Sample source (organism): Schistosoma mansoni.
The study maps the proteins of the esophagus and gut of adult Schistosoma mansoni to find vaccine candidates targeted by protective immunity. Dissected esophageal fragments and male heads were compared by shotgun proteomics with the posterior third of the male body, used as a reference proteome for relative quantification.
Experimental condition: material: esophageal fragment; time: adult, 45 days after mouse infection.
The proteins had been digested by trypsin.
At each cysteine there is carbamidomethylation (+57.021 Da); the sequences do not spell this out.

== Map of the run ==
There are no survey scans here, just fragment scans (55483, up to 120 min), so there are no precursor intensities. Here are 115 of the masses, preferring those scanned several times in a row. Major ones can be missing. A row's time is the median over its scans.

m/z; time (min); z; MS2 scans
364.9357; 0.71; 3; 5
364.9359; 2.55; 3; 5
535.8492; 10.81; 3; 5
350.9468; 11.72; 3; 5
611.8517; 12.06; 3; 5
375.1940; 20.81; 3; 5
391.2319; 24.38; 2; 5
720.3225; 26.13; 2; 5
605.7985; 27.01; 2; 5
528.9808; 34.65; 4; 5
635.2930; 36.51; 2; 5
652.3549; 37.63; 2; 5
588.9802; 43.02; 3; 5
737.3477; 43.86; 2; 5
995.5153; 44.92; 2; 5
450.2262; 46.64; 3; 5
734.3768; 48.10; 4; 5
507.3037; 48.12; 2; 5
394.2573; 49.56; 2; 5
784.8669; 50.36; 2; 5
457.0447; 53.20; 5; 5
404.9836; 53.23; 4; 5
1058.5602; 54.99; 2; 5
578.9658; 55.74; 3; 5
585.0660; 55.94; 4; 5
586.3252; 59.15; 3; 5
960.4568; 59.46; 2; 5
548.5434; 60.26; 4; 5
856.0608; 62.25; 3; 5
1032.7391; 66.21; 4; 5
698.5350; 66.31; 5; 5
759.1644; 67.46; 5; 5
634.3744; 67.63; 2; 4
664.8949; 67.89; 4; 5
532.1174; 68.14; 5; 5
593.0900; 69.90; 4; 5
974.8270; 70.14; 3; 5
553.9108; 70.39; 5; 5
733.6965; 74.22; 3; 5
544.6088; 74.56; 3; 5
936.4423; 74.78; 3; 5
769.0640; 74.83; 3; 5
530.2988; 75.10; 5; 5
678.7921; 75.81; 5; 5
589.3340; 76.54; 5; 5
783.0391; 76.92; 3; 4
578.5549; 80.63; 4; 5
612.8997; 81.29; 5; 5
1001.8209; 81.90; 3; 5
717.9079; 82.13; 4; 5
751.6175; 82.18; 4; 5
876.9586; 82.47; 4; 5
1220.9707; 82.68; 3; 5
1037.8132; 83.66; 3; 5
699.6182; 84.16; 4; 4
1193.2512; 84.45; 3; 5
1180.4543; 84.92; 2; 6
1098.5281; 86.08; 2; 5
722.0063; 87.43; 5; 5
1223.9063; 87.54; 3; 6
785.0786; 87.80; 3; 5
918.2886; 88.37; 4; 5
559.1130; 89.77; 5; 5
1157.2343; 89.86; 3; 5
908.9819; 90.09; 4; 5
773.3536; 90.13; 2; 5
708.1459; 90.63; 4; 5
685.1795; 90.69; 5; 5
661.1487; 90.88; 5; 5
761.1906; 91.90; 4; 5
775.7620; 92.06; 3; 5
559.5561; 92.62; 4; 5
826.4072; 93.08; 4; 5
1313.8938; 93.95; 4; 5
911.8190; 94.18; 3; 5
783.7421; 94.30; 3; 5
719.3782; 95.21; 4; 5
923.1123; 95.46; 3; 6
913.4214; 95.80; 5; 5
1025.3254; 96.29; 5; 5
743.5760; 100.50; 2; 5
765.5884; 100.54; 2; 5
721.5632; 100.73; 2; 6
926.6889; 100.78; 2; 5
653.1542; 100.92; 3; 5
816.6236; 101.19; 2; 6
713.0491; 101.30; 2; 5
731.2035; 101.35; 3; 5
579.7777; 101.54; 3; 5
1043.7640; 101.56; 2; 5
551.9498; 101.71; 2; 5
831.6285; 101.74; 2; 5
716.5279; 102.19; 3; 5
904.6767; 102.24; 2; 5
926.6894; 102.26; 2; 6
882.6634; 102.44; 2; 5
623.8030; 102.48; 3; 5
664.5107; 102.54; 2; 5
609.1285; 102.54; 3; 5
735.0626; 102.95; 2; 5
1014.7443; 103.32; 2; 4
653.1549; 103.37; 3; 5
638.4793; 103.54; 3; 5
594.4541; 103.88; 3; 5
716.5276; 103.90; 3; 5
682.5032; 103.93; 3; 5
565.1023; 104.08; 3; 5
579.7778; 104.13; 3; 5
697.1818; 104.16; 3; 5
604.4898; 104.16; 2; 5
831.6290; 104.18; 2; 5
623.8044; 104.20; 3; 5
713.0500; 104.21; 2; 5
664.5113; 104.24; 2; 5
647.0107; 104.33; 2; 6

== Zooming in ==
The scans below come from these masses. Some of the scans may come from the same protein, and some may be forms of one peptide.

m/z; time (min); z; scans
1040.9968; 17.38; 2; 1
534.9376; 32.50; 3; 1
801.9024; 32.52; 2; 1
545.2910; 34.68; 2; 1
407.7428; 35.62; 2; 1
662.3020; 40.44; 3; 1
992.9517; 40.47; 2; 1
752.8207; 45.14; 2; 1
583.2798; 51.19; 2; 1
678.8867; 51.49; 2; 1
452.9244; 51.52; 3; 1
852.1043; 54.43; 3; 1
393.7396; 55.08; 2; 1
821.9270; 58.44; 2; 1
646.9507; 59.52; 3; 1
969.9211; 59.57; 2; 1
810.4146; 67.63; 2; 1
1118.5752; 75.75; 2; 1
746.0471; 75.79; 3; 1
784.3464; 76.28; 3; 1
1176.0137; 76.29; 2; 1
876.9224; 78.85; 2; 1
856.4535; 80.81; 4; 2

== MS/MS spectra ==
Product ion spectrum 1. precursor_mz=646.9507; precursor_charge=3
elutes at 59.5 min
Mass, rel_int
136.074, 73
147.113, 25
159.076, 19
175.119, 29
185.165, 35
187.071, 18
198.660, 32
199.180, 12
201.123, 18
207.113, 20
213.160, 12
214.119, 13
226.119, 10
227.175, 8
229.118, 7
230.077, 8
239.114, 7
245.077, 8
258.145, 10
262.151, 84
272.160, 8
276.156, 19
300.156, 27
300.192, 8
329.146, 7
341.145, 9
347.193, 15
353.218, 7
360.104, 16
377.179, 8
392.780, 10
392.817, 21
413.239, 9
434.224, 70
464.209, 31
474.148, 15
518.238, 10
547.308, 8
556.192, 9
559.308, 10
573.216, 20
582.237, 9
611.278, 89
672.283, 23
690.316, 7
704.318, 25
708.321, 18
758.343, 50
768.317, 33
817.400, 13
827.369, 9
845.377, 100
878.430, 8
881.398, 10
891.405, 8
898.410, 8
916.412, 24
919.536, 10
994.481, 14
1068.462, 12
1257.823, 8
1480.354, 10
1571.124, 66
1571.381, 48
Rank 1: VNDEDVYSTASFFSDSR (prob. 0.99)
From: Putative wd-repeat protein (A0A3Q0KRS2)
What each peak is:
- 136.074: Imm-Y
- 159.076: int AS
- 175.119: y1
- 214.119: b2
- 230.077: int ND
- 245.077: int DE
- 262.151: y2
- 329.146: b3
- 360.104: int DED
- 377.179: y3
- 464.209: y4
- 474.148: int NDED
- 556.192: b5-17
- 573.216: b5
- 611.278: y5
- 672.283: b6
- 758.343: y6
- 827.369: y7-18
- 845.377: y7
- 898.410: y8-18
- 916.412: y8

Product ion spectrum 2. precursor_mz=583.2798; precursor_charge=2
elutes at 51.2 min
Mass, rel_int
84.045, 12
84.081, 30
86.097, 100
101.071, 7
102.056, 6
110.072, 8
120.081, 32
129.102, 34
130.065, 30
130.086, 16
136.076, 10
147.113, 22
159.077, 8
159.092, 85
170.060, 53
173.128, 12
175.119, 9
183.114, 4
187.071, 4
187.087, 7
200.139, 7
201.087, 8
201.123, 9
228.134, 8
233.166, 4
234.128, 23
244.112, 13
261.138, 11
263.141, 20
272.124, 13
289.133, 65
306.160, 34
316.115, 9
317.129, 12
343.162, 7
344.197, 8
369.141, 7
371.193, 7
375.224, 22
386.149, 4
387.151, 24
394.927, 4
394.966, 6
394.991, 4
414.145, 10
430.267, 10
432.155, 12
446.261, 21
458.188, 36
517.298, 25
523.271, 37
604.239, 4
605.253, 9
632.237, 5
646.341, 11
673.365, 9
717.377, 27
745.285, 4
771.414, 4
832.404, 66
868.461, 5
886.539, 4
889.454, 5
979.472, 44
Rank 1: WFDAEAAIDK (prob. 0.99)
From: Putative wd-repeat protein (A0A3Q0KRS2)
What each peak is:
- 84.045: Imm-E-18
- 84.081: Imm-K-17
- 86.097: Imm-L/I
- 102.056: Imm-E
- 120.081: Imm-F
- 129.102: y1-18
- 130.086: y1-17
- 147.113: y1
- 159.077: int DA-28
- 159.092: Imm-W
- 187.071: int DA
- 201.087: int AE
- 272.124: int AEA
- 306.160: a2
- 316.115: int DAE
- 343.162: int AEAA
- 371.193: int AAID
- 375.224: y3
- 387.151: int DAEA
- 446.261: y4
- 517.298: y5
- 646.341: y6
- 717.377: y7
- 832.404: y8
- 979.472: y9

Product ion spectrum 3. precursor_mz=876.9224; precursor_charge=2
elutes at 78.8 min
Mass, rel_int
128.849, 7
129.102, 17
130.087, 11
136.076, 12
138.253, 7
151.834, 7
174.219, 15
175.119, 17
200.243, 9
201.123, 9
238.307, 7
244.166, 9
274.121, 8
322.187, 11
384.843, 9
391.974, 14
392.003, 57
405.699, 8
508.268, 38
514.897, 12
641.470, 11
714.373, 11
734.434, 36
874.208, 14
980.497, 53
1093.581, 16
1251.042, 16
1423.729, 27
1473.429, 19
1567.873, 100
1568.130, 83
Rank 1: SNESNQLMDLIWFR (prob. 0.90)
From: Nuclear pore complex protein (A0A5K4F7R6)
What each peak is:
- 175.119: y1
- 322.187: y2
- 508.268: y3
- 734.434: y5
- 980.497: y7
- 1093.581: y8

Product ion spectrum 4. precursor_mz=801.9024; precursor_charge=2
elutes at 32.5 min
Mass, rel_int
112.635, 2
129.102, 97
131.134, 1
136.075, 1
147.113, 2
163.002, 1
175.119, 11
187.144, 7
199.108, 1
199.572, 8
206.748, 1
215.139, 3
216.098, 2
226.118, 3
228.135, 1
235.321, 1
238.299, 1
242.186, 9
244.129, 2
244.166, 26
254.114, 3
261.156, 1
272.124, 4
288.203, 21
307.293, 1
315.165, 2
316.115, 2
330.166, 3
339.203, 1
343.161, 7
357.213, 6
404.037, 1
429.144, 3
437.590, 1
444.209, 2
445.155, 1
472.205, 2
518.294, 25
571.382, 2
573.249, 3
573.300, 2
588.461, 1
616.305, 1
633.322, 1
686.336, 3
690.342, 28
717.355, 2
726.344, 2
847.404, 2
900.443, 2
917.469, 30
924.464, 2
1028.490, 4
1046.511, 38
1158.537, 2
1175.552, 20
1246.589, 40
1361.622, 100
Rank 1: IKDAEENLGDTEIR (prob. 0.99)
From: 26S proteasome non-ATPase regulatory subunit 6 (G4VGE8)
What each peak is:
- 175.119: y1
- 228.135: int NL
- 242.186: b2
- 244.129: int KD
- 288.203: y2
- 315.165: int KDA
- 316.115: int DAE
- 339.203: b3-18
- 357.213: b3
- 444.209: int KDAE
- 445.155: int DAEE
- 518.294: y4
- 633.322: y5
- 686.336: b6
- 690.342: y6
- 900.443: y8-17
- 917.469: y8
- 1046.511: y9
- 1158.537: y10-17
- 1175.552: y10
- 1246.589: y11
- 1361.622: y12

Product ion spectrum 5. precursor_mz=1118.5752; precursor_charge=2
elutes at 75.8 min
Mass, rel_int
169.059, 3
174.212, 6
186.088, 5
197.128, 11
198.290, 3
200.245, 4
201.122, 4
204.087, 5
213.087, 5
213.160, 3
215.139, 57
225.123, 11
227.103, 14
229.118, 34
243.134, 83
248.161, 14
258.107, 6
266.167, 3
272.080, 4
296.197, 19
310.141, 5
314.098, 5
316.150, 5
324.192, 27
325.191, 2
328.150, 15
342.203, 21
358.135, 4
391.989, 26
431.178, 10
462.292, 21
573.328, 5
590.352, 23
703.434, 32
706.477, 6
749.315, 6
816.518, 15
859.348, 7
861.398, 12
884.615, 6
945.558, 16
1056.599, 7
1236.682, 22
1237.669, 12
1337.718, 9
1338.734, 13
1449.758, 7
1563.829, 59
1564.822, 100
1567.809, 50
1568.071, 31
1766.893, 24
Rank 1: ELVESDPETYQELLQTLTK (prob. 0.90)
From: 5-demethoxyubiquinone hydroxylase, mitochondrial (G4VRU9)
What each peak is:
- 201.122: int VE-28
- 213.087: int DP
- 213.160: int LV
- 215.139: a2
- 225.123: b2-18
- 227.103: int PE
- 229.118: int VE
- 243.134: b2
- 248.161: y2
- 258.107: int QE
- 310.141: int PET-18
- 316.150: int VES
- 324.192: b3-18
- 328.150: int PET
- 342.203: b3
- 431.178: int VESD
- 462.292: y4
- 573.328: y5-17
- 590.352: y5
- 703.434: y6
- 816.518: y7
- 945.558: y8
- 1056.599: y9-17
- 1236.682: y10
- 1449.758: y12-17
- 1563.829: y13
- 1564.822: y13 M+1

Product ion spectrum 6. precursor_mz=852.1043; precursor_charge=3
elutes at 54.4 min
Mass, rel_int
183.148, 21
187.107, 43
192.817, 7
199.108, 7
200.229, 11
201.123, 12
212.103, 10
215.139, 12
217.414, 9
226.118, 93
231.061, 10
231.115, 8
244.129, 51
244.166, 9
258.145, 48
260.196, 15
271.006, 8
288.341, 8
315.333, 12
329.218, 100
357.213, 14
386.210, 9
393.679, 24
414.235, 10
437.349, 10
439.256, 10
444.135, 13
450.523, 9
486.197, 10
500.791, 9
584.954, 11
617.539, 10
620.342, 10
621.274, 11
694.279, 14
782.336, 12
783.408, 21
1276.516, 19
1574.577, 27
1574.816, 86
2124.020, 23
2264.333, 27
Rank 1: VSGIIETTRPDNVNFQYQTMIK (prob. 0.90)
From: 26S proteasome non-ATPase regulatory subunit 6 (G4VGE8)
What each peak is:
- 187.107: b2
- 226.118: b3-18
- 244.129: b3
- 258.145: int SGI
- 260.196: y2
- 329.218: a4
- 357.213: b4
- 620.342: y5
- 783.408: y6

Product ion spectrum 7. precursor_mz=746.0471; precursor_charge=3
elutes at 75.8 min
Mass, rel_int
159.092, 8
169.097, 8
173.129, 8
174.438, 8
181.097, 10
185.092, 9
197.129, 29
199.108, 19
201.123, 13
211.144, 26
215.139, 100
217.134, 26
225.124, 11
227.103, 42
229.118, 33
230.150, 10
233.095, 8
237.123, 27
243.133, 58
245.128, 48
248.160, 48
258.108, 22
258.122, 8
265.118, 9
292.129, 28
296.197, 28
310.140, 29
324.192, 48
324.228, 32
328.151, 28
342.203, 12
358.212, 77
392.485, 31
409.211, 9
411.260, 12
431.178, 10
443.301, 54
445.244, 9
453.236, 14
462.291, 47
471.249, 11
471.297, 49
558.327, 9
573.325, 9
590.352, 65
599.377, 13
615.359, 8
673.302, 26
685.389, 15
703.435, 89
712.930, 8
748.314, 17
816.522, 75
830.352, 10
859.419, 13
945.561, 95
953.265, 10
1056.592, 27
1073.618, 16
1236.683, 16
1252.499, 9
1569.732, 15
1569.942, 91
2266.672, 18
The same neutral mass as scan 5, at another charge and at about the same time. Recurring here: scan 5's b3, y2, y4, y5, y6, y7, y8 and y10.
Rank 1: ELVESDPETYQELLQTLTK (prob. 0.99)
From: 5-demethoxyubiquinone hydroxylase, mitochondrial (G4VRU9)
What each peak is:
- 199.108: int PE-28
- 201.123: int VE-28
- 215.139: a2
- 225.124: b2-18
- 227.103: int PE
- 229.118: int VE
- 230.150: y2-18
- 237.123: int TY-28
- 243.133: b2
- 248.160: y2
- 258.108: int QE
- 265.118: int TY
- 292.129: int YQ
- 310.140: int PET-18
- 324.192: b3-18
- 328.151: int PET
- 342.203: b3
- 431.178: int VESD
- 453.236: b4-18
- 462.291: y4
- 471.249: b4
- 573.325: y5-17
- 590.352: y5
- 673.302: b6
- 703.435: y6
- 748.314: int PETYQE
- 816.522: y7
- 945.561: y8
- 1056.592: y9-17
- 1073.618: y9
- 1236.683: y10

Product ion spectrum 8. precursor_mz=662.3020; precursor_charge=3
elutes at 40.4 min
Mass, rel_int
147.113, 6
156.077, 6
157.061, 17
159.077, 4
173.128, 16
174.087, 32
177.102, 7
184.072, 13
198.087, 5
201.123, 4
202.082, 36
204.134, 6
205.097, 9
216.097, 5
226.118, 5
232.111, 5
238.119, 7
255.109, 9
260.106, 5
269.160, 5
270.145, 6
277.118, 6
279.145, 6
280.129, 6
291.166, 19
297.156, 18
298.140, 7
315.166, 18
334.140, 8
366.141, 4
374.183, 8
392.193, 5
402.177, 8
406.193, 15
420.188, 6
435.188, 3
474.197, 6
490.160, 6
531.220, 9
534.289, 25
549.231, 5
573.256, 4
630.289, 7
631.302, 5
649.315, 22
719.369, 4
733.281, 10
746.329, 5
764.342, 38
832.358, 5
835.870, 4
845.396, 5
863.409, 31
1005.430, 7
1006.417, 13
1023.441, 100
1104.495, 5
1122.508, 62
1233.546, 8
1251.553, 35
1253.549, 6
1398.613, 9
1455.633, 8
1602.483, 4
Rank 1: NSIGGTGFEVCVDDKDSGK (prob. 0.99)
From: Sodium/potassium-transporting ATPase subunit beta (A0A5K4FAC5)
What each peak is:
- 147.113: y1
- 159.077: int GT
- 173.128: int SI-28
- 174.087: a2
- 177.102: int GF-28
- 184.072: b2-18
- 198.087: int GGT-18
- 201.123: int SI
- 202.082: b2
- 204.134: y2
- 205.097: int GF
- 216.097: int GGT
- 232.111: int VC-28
- 260.106: int VC
- 277.118: int FE
- 291.166: y3
- 297.156: b3-18
- 298.140: b3-17
- 315.166: b3
- 334.140: int GFE
- 406.193: y4
- 435.188: int TGFE
- 490.160: int CVDD
- 534.289: y5
- 631.302: y6-18
- 649.315: y6
- 746.329: y7-18
- 764.342: y7
- 835.870: y16^2
- 845.396: y8-18
- 863.409: y8
- 1005.430: y9-18
- 1006.417: y9-17
- 1023.441: y9
- 1233.546: y11-18
- 1251.553: y11
- 1398.613: y12
- 1455.633: y13

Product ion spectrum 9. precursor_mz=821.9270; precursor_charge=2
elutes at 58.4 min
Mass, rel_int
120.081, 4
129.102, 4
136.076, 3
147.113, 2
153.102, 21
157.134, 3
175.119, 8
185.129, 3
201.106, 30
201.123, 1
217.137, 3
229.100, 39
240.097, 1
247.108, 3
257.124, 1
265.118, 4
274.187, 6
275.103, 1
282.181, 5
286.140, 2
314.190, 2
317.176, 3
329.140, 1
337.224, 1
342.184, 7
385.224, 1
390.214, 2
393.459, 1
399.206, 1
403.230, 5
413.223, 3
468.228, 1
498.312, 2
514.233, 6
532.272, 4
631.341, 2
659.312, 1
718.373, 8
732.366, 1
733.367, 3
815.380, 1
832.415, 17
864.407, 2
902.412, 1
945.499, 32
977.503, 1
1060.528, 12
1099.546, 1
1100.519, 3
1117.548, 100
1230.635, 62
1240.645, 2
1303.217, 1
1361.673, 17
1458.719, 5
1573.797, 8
Rank 1: LAPMIGDLNSVEEVR (prob. 0.99)
From: Putative wd-repeat protein (A0A3Q0KRS2)
What each peak is:
- 157.134: a2
- 175.119: y1
- 185.129: b2
- 201.106: int PM-28
- 229.100: int PM
- 274.187: y2
- 282.181: b3
- 286.140: int IGD
- 342.184: int PMI
- 385.224: y3-18
- 399.206: int PMIG
- 403.230: y3
- 413.223: b4
- 514.233: int PMIGD
- 532.272: y4
- 631.341: y5
- 718.373: y6
- 832.415: y7
- 945.499: y8
- 1060.528: y9
- 1099.546: y10-18
- 1100.519: y10-17
- 1117.548: y10
- 1230.635: y11
- 1361.673: y12
- 1458.719: y13

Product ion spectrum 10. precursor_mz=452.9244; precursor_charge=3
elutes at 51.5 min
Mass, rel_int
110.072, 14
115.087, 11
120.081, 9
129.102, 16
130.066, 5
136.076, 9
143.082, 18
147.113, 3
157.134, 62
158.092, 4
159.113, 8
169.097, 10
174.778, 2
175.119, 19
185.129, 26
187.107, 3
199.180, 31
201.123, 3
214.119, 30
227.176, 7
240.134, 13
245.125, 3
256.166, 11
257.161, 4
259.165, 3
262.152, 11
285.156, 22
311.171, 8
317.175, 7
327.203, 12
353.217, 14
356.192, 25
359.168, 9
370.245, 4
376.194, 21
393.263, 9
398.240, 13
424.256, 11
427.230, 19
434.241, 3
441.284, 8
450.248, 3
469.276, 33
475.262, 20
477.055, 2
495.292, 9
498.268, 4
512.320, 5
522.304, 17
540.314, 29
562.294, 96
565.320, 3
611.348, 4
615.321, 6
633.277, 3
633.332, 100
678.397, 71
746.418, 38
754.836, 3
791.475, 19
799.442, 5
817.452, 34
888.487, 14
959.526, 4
Rank 1: ALAAAAAALASVNSR (prob. 0.99)
From: Putative wd-repeat protein (A0A3Q0KRS2)
What each peak is:
- 115.087: int AA-28
- 143.082: int AA
- 157.134: a2
- 158.092: y1-17
- 159.113: int SV-28
- 169.097: int SV-18
- 175.119: y1
- 185.129: b2
- 187.107: int SV
- 214.119: int VN
- 245.125: y2-17
- 256.166: b3
- 262.152: y2
- 285.156: int AAAA
- 327.203: b4
- 359.168: y3-17
- 370.245: a5
- 376.194: y3
- 398.240: b5
- 441.284: a6
- 469.276: b6
- 475.262: y4
- 512.320: a7
- 522.304: b7-18
- 540.314: b7
- 562.294: y5
- 611.348: b8
- 615.321: y6-18
- 633.332: y6
- 746.418: y7
- 799.442: y8-18
- 817.452: y8
- 888.487: y9
- 959.526: y10

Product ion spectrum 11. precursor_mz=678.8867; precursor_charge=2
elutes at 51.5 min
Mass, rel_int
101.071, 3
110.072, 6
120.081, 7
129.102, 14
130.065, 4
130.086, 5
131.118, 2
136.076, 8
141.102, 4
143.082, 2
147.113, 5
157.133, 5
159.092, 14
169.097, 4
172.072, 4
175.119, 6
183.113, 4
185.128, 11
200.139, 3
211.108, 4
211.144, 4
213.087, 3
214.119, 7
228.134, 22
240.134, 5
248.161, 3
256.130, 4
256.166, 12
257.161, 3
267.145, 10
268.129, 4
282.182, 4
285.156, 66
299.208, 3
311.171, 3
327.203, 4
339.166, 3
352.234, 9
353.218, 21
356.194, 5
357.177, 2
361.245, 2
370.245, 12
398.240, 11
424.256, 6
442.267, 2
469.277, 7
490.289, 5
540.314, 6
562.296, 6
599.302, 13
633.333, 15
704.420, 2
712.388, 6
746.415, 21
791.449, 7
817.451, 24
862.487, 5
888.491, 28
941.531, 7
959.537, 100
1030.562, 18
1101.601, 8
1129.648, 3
The same neutral mass as scan 10, at another charge and at about the same time. Shared peaks include that scan's b6, b7, y1, y5, y6, y7, y8 and y9.
Rank 1: ALAAAAAALASVNSR (prob. 0.99)
From: Putative wd-repeat protein (A0A3Q0KRS2)
What each peak is:
- 143.082: int AA
- 157.133: a2
- 175.119: y1
- 185.128: b2
- 214.119: int VN
- 256.166: b3
- 285.156: int AAAA
- 299.208: a4
- 327.203: b4
- 370.245: a5
- 398.240: b5
- 469.277: b6
- 540.314: b7
- 562.296: y5
- 633.333: y6
- 746.415: y7
- 817.451: y8
- 888.491: y9
- 1030.562: y11
- 1101.601: y12

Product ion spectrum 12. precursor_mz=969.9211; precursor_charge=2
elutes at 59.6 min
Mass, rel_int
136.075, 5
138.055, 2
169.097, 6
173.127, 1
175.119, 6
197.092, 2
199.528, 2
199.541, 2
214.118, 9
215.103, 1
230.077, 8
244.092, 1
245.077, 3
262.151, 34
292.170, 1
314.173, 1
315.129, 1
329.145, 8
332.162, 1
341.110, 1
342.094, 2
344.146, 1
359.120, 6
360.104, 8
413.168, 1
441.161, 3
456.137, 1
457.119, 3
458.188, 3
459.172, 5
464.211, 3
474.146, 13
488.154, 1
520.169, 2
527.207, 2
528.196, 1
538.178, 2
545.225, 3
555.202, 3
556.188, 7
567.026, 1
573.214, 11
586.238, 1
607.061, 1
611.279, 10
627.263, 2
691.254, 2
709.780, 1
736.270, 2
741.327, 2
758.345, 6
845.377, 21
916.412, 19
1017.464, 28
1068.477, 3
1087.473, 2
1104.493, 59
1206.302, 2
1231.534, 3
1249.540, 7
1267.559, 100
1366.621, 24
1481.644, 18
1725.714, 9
Same neutral mass as scan 1, in a different charge state and at about the same time. The peaks in common include that scan's b5, y1, y2, y4, y5, y6, y7 and y8.
Rank 1: VNDEDVYSTASFFSDSR (prob. 0.99)
From: Putative wd-repeat protein (A0A3Q0KRS2)
What each peak is:
- 136.075: Imm-Y
- 175.119: y1
- 197.092: b2-17
- 214.118: b2
- 215.103: int DV
- 230.077: int ND
- 245.077: int DE
- 262.151: y2
- 329.145: b3
- 341.110: int NDE-18
- 342.094: int DED-18
- 344.146: int EDV
- 359.120: int NDE
- 360.104: int DED
- 441.161: b4-17
- 458.188: b4
- 459.172: int DEDV
- 464.211: y4
- 474.146: int NDED
- 555.202: b5-18
- 556.188: b5-17
- 573.214: b5
- 611.279: y5
- 741.327: y13^2
- 758.345: y6
- 845.377: y7
- 916.412: y8
- 1017.464: y9
- 1087.473: y10-17
- 1104.493: y10
- 1249.540: y11-18
- 1267.559: y11
- 1366.621: y12
- 1481.644: y13
- 1725.714: y15

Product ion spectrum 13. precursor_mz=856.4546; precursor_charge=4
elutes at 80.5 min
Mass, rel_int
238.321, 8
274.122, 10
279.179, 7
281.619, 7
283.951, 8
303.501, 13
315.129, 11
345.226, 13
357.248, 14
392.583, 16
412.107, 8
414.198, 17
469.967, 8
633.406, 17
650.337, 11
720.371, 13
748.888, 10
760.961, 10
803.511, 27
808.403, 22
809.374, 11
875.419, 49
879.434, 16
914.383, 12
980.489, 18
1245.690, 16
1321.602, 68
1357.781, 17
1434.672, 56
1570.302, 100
Rank 1: unknown

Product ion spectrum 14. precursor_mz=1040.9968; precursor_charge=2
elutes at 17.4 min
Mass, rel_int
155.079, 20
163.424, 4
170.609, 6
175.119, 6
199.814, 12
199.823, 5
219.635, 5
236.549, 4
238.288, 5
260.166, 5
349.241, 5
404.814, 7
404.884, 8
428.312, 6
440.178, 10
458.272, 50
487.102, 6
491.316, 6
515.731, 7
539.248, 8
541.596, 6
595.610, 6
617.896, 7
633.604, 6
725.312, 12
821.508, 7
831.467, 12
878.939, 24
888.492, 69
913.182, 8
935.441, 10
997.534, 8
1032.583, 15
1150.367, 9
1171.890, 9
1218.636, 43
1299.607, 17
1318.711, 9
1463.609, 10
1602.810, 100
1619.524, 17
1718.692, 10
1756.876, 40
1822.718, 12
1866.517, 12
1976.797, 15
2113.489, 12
Rank 1: unknown

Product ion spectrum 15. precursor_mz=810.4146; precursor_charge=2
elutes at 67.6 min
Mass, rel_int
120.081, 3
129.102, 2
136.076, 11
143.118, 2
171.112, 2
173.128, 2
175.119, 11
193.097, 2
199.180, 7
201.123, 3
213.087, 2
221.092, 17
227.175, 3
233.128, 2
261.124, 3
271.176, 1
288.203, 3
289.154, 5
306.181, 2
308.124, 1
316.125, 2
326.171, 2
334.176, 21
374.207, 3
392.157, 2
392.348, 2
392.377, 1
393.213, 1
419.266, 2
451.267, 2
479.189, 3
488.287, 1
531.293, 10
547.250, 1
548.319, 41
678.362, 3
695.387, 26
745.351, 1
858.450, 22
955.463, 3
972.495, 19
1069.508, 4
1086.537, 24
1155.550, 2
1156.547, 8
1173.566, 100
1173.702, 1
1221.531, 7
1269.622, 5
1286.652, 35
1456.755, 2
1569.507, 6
Rank 1: YGIISNNYFPYLR (prob. 0.99)
From: Sodium/potassium-transporting ATPase subunit beta (A0A5K4FAC5)
What each peak is:
- 120.081: Imm-F
- 136.076: Imm-Y
- 143.118: int GI-28
- 171.112: int GI
- 173.128: int IS-28
- 175.119: y1
- 193.097: a2
- 199.180: int II-28
- 201.123: int IS
- 221.092: b2
- 227.175: int II
- 233.128: int PY-28
- 261.124: int PY
- 271.176: y2-17
- 288.203: y2
- 306.181: a3
- 316.125: int SNN
- 334.176: b3
- 374.207: int PYL
- 392.157: int NNY
- 451.267: y3
- 479.189: int SNNY
- 531.293: y4-17
- 548.319: y4
- 678.362: y5-17
- 695.387: y5
- 745.351: b7-17
- 858.450: y6
- 955.463: y7-17
- 972.495: y7
- 1069.508: y8-17
- 1086.537: y8
- 1155.550: y9-18
- 1156.547: y9-17
- 1173.566: y9
- 1269.622: y10-17
- 1286.652: y10
- 1456.755: y12

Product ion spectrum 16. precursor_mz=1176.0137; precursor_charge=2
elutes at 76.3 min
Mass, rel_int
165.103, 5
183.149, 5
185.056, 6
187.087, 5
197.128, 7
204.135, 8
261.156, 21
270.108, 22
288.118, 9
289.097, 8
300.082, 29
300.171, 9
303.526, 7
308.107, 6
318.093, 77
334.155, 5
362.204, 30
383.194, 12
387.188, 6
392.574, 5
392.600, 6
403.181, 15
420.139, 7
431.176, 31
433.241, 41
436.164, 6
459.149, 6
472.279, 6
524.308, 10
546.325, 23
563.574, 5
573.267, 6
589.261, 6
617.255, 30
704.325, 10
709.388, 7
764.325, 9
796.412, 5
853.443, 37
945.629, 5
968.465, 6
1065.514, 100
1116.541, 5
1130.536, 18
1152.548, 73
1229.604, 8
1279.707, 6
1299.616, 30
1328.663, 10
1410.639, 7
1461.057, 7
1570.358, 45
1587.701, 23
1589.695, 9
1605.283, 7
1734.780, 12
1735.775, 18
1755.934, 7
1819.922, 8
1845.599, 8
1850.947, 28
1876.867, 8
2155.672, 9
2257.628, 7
Rank 1: DSDLWFCQFSPDGSYLATGGK (prob. 0.99)
From: Putative wd-repeat protein (A0A3Q0KRS2)
What each peak is:
- 185.056: b2-18
- 204.135: y2
- 261.156: y3
- 270.108: int PDG
- 289.097: int CQ
- 300.082: b3-18
- 300.171: int LW
- 308.107: int FC
- 318.093: b3
- 334.155: int WF
- 362.204: y4
- 403.181: a4
- 431.176: b4
- 433.241: y5
- 436.164: int FCQ
- 546.325: y6
- 589.261: a5
- 617.255: b5
- 709.388: y7
- 764.325: b6
- 796.412: y8
- 853.443: y9
- 968.465: y10
- 1065.514: y11
- 1152.548: y12
- 1299.616: y13
- 1410.639: y14-17
- 1587.701: y15
- 1734.780: y16
- 1735.775: y16 M+1

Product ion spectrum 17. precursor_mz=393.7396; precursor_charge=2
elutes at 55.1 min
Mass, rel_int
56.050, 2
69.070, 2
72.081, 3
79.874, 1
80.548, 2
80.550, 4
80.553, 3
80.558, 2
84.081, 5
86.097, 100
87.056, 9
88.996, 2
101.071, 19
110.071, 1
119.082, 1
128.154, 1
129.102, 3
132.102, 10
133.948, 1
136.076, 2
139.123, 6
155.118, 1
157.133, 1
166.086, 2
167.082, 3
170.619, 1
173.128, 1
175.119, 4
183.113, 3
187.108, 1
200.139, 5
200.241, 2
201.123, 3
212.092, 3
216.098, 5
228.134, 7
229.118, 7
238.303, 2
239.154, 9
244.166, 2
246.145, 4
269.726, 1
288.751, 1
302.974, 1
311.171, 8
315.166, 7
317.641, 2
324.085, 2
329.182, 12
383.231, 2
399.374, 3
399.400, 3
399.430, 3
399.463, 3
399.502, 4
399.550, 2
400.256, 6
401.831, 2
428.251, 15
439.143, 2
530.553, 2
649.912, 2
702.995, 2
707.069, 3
Rank 1: LSQVINI (prob. 0.80) / ISQVINL (prob. 0.15)
These differ only by I and L, which have the same mass.
From: 26S proteasome non-ATPase regulatory subunit 6 (G4VGE8)
What each peak is (top candidate):
- 72.081: Imm-V
- 86.097: Imm-L/I
- 87.056: Imm-N
- 101.071: Imm-Q
- 132.102: y1
- 173.128: a2
- 183.113: b2-18
- 201.123: b2
- 216.098: int SQ
- 228.134: y2-18
- 229.118: y2-17
- 246.145: y2
- 311.171: b3-18
- 315.166: int SQV
- 329.182: b3
- 400.256: a4
- 428.251: b4

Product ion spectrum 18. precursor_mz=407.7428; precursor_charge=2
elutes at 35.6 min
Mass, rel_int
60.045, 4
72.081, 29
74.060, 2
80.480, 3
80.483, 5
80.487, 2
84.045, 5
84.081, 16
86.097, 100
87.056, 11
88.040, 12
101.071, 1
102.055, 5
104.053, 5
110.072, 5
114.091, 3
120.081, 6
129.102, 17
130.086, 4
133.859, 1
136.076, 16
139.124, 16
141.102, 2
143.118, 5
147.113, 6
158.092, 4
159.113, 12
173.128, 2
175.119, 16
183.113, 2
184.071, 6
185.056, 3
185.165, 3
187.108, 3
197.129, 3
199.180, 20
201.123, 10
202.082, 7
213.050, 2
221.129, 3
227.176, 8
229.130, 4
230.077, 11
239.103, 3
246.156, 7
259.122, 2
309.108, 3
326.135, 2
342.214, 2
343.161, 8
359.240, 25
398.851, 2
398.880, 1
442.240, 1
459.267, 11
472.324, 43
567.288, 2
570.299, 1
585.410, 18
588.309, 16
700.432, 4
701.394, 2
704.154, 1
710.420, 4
Rank 1: NDLIIAR (prob. 0.70) / NDLLLAR (prob. 0.30)
These differ only by I and L, which have the same mass.
From: Putative wd-repeat protein (A0A3Q0KRS2)
What each peak is (top candidate):
- 86.097: Imm-L/I
- 87.056: a1
- 88.040: Imm-D
- 158.092: y1-17
- 175.119: y1
- 199.180: int LI-28
- 202.082: a2
- 213.050: b2-17
- 227.176: int LI
- 229.130: y2-17
- 230.077: b2
- 246.156: y2
- 326.135: b3-17
- 342.214: y3-17
- 343.161: b3
- 359.240: y3
- 472.324: y4
- 585.410: y5
- 700.432: y6

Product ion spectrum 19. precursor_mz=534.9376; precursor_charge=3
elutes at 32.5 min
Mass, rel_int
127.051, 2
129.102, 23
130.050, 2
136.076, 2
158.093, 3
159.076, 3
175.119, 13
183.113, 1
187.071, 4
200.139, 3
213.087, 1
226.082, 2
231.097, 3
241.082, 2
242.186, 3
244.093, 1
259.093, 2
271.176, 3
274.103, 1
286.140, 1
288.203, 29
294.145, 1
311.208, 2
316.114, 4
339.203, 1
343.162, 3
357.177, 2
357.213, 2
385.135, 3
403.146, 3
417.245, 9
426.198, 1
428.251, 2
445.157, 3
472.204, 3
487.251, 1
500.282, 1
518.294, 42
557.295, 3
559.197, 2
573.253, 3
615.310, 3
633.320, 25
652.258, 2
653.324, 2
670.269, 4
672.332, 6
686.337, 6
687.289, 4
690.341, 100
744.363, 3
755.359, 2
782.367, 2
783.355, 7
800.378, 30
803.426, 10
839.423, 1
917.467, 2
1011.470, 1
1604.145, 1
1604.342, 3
Same neutral mass as scan 4, in a different charge state and at about the same time. The peaks in common include scan 4's b3, b6, y1, y2, y4, y5, y6 and y8.
Rank 1: IKDAEENLGDTEIR (prob. 0.98)
From: 26S proteasome non-ATPase regulatory subunit 6 (G4VGE8)
What each peak is:
- 158.093: y1-17
- 159.076: int DA-28
- 175.119: y1
- 187.071: int DA
- 213.087: int TE-18
- 226.082: int EN-18
- 231.097: int TE
- 241.082: int EE-18
- 242.186: b2
- 244.093: int EN
- 259.093: int EE
- 271.176: y2-17
- 274.103: int GDT
- 286.140: int LGD
- 288.203: y2
- 316.114: int DAE
- 339.203: b3-18
- 357.177: int ENL
- 357.213: b3
- 403.146: int GDTE
- 417.245: y3
- 428.251: b4
- 445.157: int DAEE
- 500.282: y4-18
- 518.294: y4
- 557.295: b5
- 615.310: y5-18
- 633.320: y5
- 672.332: y6-18
- 686.337: b6
- 690.341: y6
- 782.367: b7-18
- 783.355: b7-17
- 800.378: b7
- 803.426: y7
- 917.467: y8

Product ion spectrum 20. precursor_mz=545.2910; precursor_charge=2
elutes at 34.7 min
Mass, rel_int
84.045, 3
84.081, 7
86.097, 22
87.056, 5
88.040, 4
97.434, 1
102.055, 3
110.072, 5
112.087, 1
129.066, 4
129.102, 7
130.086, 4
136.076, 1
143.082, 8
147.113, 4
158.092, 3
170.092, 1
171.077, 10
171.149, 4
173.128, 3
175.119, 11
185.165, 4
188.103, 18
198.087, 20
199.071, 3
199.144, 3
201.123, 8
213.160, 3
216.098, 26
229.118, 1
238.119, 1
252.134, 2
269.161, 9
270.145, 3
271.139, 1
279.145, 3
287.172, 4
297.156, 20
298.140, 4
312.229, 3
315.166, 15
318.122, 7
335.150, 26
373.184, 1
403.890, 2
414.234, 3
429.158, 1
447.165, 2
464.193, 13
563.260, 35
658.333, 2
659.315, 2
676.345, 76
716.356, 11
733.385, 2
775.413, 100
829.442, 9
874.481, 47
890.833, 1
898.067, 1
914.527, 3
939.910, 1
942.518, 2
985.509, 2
Rank 1: NTVVLVECR (prob. 0.99)
From: Sodium/potassium-transporting ATPase subunit beta (A0A5K4FAC5)
What each peak is:
- 84.045: Imm-E-18
- 86.097: Imm-L/I
- 87.056: a1
- 102.055: Imm-E
- 112.087: Imm-R-17
- 158.092: y1-17
- 171.149: int VV-28
- 173.128: int TV-28
- 175.119: y1
- 185.165: int VL-28
- 188.103: a2
- 198.087: b2-18
- 199.071: b2-17
- 199.144: int VV
- 201.123: int TV
- 213.160: int VL
- 216.098: b2
- 229.118: int VE
- 287.172: a3
- 297.156: b3-18
- 298.140: b3-17
- 312.229: int VVL
- 315.166: b3
- 318.122: y2-17
- 335.150: y2
- 414.234: b4
- 447.165: y3-17
- 464.193: y3
- 563.260: y4
- 658.333: y5-18
- 659.315: y5-17
- 676.345: y5
- 775.413: y6
- 874.481: y7

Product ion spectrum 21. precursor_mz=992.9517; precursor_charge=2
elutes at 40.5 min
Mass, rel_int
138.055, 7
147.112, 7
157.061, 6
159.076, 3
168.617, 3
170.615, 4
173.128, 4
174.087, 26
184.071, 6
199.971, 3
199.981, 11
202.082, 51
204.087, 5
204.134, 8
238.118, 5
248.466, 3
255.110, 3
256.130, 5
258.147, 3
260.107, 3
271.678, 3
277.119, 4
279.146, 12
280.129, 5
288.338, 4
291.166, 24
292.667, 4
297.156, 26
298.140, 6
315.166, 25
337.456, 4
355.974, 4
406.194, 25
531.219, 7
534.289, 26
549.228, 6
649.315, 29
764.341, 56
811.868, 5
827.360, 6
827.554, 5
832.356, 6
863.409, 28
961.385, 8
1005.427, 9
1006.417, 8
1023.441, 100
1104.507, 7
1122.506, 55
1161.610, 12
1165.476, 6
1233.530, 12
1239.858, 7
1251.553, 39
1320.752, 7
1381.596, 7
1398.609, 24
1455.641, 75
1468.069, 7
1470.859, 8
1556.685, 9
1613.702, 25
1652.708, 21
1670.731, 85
The same neutral mass as scan 8, at another charge and at about the same time. The peaks in common include that scan's y5, y6, y7, y8, y9, y11, y12 and y13.
Rank 1: NSIGGTGFEVCVDDKDSGK (prob. 0.99)
From: Sodium/potassium-transporting ATPase subunit beta (A0A5K4FAC5)
What each peak is:
- 147.112: y1
- 159.076: int GT
- 174.087: a2
- 184.071: b2-18
- 202.082: b2
- 204.134: y2
- 258.147: int SIG
- 260.107: int VC
- 277.119: int FE
- 291.166: y3
- 297.156: b3-18
- 298.140: b3-17
- 315.166: b3
- 406.194: y4
- 534.289: y5
- 649.315: y6
- 764.341: y7
- 827.360: y16-17^2
- 863.409: y8
- 1005.427: y9-18
- 1006.417: y9-17
- 1023.441: y9
- 1104.507: y10-18
- 1233.530: y11-18
- 1251.553: y11
- 1381.596: y12-17
- 1398.609: y12
- 1455.641: y13
- 1556.685: y14
- 1613.702: y15
- 1652.708: y16-18
- 1670.731: y16

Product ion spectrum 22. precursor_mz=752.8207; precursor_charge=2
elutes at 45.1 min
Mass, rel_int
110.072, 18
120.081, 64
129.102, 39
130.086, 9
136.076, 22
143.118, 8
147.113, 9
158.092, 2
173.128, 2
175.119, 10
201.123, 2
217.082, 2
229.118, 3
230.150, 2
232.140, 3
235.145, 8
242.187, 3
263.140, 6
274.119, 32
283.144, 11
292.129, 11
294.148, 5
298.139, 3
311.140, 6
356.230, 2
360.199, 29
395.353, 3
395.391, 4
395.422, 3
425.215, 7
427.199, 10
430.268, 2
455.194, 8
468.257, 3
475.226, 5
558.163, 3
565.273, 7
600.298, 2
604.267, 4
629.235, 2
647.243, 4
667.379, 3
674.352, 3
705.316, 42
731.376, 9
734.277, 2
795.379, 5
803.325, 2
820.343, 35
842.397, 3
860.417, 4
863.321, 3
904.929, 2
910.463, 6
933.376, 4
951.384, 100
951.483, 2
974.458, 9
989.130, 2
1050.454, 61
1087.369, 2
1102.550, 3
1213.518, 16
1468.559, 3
Rank 1: GSFYVMDTEDQGR (prob. 0.99)
From: Putative wd-repeat protein (A0A3Q0KRS2)
What each peak is:
- 120.081: Imm-F
- 136.076: Imm-Y
- 158.092: y1-17
- 175.119: y1
- 217.082: int DT
- 232.140: y2
- 235.145: int YV-28
- 263.140: int YV
- 274.119: b3-18
- 283.144: int FY-28
- 292.129: b3
- 311.140: int FY
- 360.199: y3
- 427.199: a4
- 455.194: b4
- 475.226: y4
- 604.267: y5
- 705.316: y6
- 820.343: y7
- 933.376: y8-18
- 951.384: y8
- 1050.454: y9
- 1213.518: y10

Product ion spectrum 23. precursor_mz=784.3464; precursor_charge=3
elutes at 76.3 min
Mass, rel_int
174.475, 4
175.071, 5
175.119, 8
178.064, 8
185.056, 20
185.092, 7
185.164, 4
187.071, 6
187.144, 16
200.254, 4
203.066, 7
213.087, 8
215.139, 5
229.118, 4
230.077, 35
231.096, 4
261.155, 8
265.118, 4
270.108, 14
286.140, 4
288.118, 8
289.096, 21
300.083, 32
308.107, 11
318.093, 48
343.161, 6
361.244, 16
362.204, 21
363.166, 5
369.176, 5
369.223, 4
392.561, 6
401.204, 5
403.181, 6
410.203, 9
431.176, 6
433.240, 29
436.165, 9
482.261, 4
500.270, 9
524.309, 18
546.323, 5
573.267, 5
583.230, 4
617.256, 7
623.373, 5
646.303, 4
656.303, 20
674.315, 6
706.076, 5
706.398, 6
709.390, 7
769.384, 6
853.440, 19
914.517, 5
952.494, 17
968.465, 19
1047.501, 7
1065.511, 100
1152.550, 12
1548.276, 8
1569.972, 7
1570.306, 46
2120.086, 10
The same neutral mass as scan 16, at another charge and at about the same time. Recurring here: that scan's y4, y5, y6, y7, y9, y10, y11 and y12.
Rank 1: DSDLWFCQFSPDGSYLATGGK (prob. 0.99)
From: Putative wd-repeat protein (A0A3Q0KRS2)
What each peak is:
- 175.071: a2
- 185.056: b2-18
- 185.092: int SP
- 203.066: b2
- 213.087: int PD
- 229.118: int DL
- 261.155: y3
- 270.108: int PDG
- 289.096: int CQ
- 300.083: b3-18
- 308.107: int FC
- 318.093: b3
- 362.204: y4
- 363.166: int QFS
- 403.181: a4
- 431.176: b4
- 433.240: y5
- 436.165: int FCQ
- 546.323: y6
- 583.230: int FCQF
- 617.256: b5
- 709.390: y7
- 853.440: y9
- 968.465: y10
- 1047.501: y11-18
- 1065.511: y11
- 1152.550: y12

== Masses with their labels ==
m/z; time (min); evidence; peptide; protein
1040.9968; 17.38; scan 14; unknown; -
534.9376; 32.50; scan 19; IKDAEENLGDTEIR; 26S proteasome non-ATPase regulatory subunit 6 (G4VGE8)
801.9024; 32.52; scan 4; IKDAEENLGDTEIR; 26S proteasome non-ATPase regulatory subunit 6 (G4VGE8)
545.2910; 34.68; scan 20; NTVVLVECR; Sodium/potassium-transporting ATPase subunit beta (A0A5K4FAC5)
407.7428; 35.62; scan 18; NDLIIAR (I or L uncertain); Putative wd-repeat protein (A0A3Q0KRS2)
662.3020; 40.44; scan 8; NSIGGTGFEVCVDDKDSGK; Sodium/potassium-transporting ATPase subunit beta (A0A5K4FAC5)
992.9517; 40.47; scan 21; NSIGGTGFEVCVDDKDSGK; Sodium/potassium-transporting ATPase subunit beta (A0A5K4FAC5)
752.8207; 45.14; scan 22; GSFYVMDTEDQGR; Putative wd-repeat protein (A0A3Q0KRS2)
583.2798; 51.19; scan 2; WFDAEAAIDK; Putative wd-repeat protein (A0A3Q0KRS2)
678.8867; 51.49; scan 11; ALAAAAAALASVNSR; Putative wd-repeat protein (A0A3Q0KRS2)
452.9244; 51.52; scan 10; ALAAAAAALASVNSR; Putative wd-repeat protein (A0A3Q0KRS2)
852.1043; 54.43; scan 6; VSGIIETTRPDNVNFQYQTMIK; 26S proteasome non-ATPase regulatory subunit 6 (G4VGE8)
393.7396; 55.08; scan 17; LSQVINI (I or L uncertain); 26S proteasome non-ATPase regulatory subunit 6 (G4VGE8)
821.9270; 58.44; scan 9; LAPMIGDLNSVEEVR; Putative wd-repeat protein (A0A3Q0KRS2)
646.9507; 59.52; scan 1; VNDEDVYSTASFFSDSR; Putative wd-repeat protein (A0A3Q0KRS2)
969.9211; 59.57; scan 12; VNDEDVYSTASFFSDSR; Putative wd-repeat protein (A0A3Q0KRS2)
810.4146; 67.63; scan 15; YGIISNNYFPYLR; Sodium/potassium-transporting ATPase subunit beta (A0A5K4FAC5)
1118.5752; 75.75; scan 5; ELVESDPETYQELLQTLTK; 5-demethoxyubiquinone hydroxylase, mitochondrial (G4VRU9)
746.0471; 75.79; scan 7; ELVESDPETYQELLQTLTK; 5-demethoxyubiquinone hydroxylase, mitochondrial (G4VRU9)
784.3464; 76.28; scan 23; DSDLWFCQFSPDGSYLATGGK; Putative wd-repeat protein (A0A3Q0KRS2)
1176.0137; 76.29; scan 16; DSDLWFCQFSPDGSYLATGGK; Putative wd-repeat protein (A0A3Q0KRS2)
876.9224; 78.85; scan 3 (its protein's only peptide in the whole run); SNESNQLMDLIWFR; Nuclear pore complex protein (A0A5K4F7R6) (rests on one peptide)
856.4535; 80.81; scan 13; unknown; -

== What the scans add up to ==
- Scans 1, 2, 9, 10, 11, 12, 16, 18, 22 and 23: 7 peptides of Putative wd-repeat protein (A0A3Q0KRS2). These scans cover residues 21-27, 83-107, 254-274, 341-357, 366-378 and 771-785 of its 1023 residues.
- Scans 4, 6, 17 and 19: 3 peptides of 26S proteasome non-ATPase regulatory subunit 6 (G4VGE8). These scans cover residues 90-103, 352-373 and 385-391 of its 391 residues.
- Scans 8, 15, 20 and 21: 3 peptides of Sodium/potassium-transporting ATPase subunit beta (A0A5K4FAC5). These scans cover residues 222-234, 253-261 and 267-285 of its 285 residues.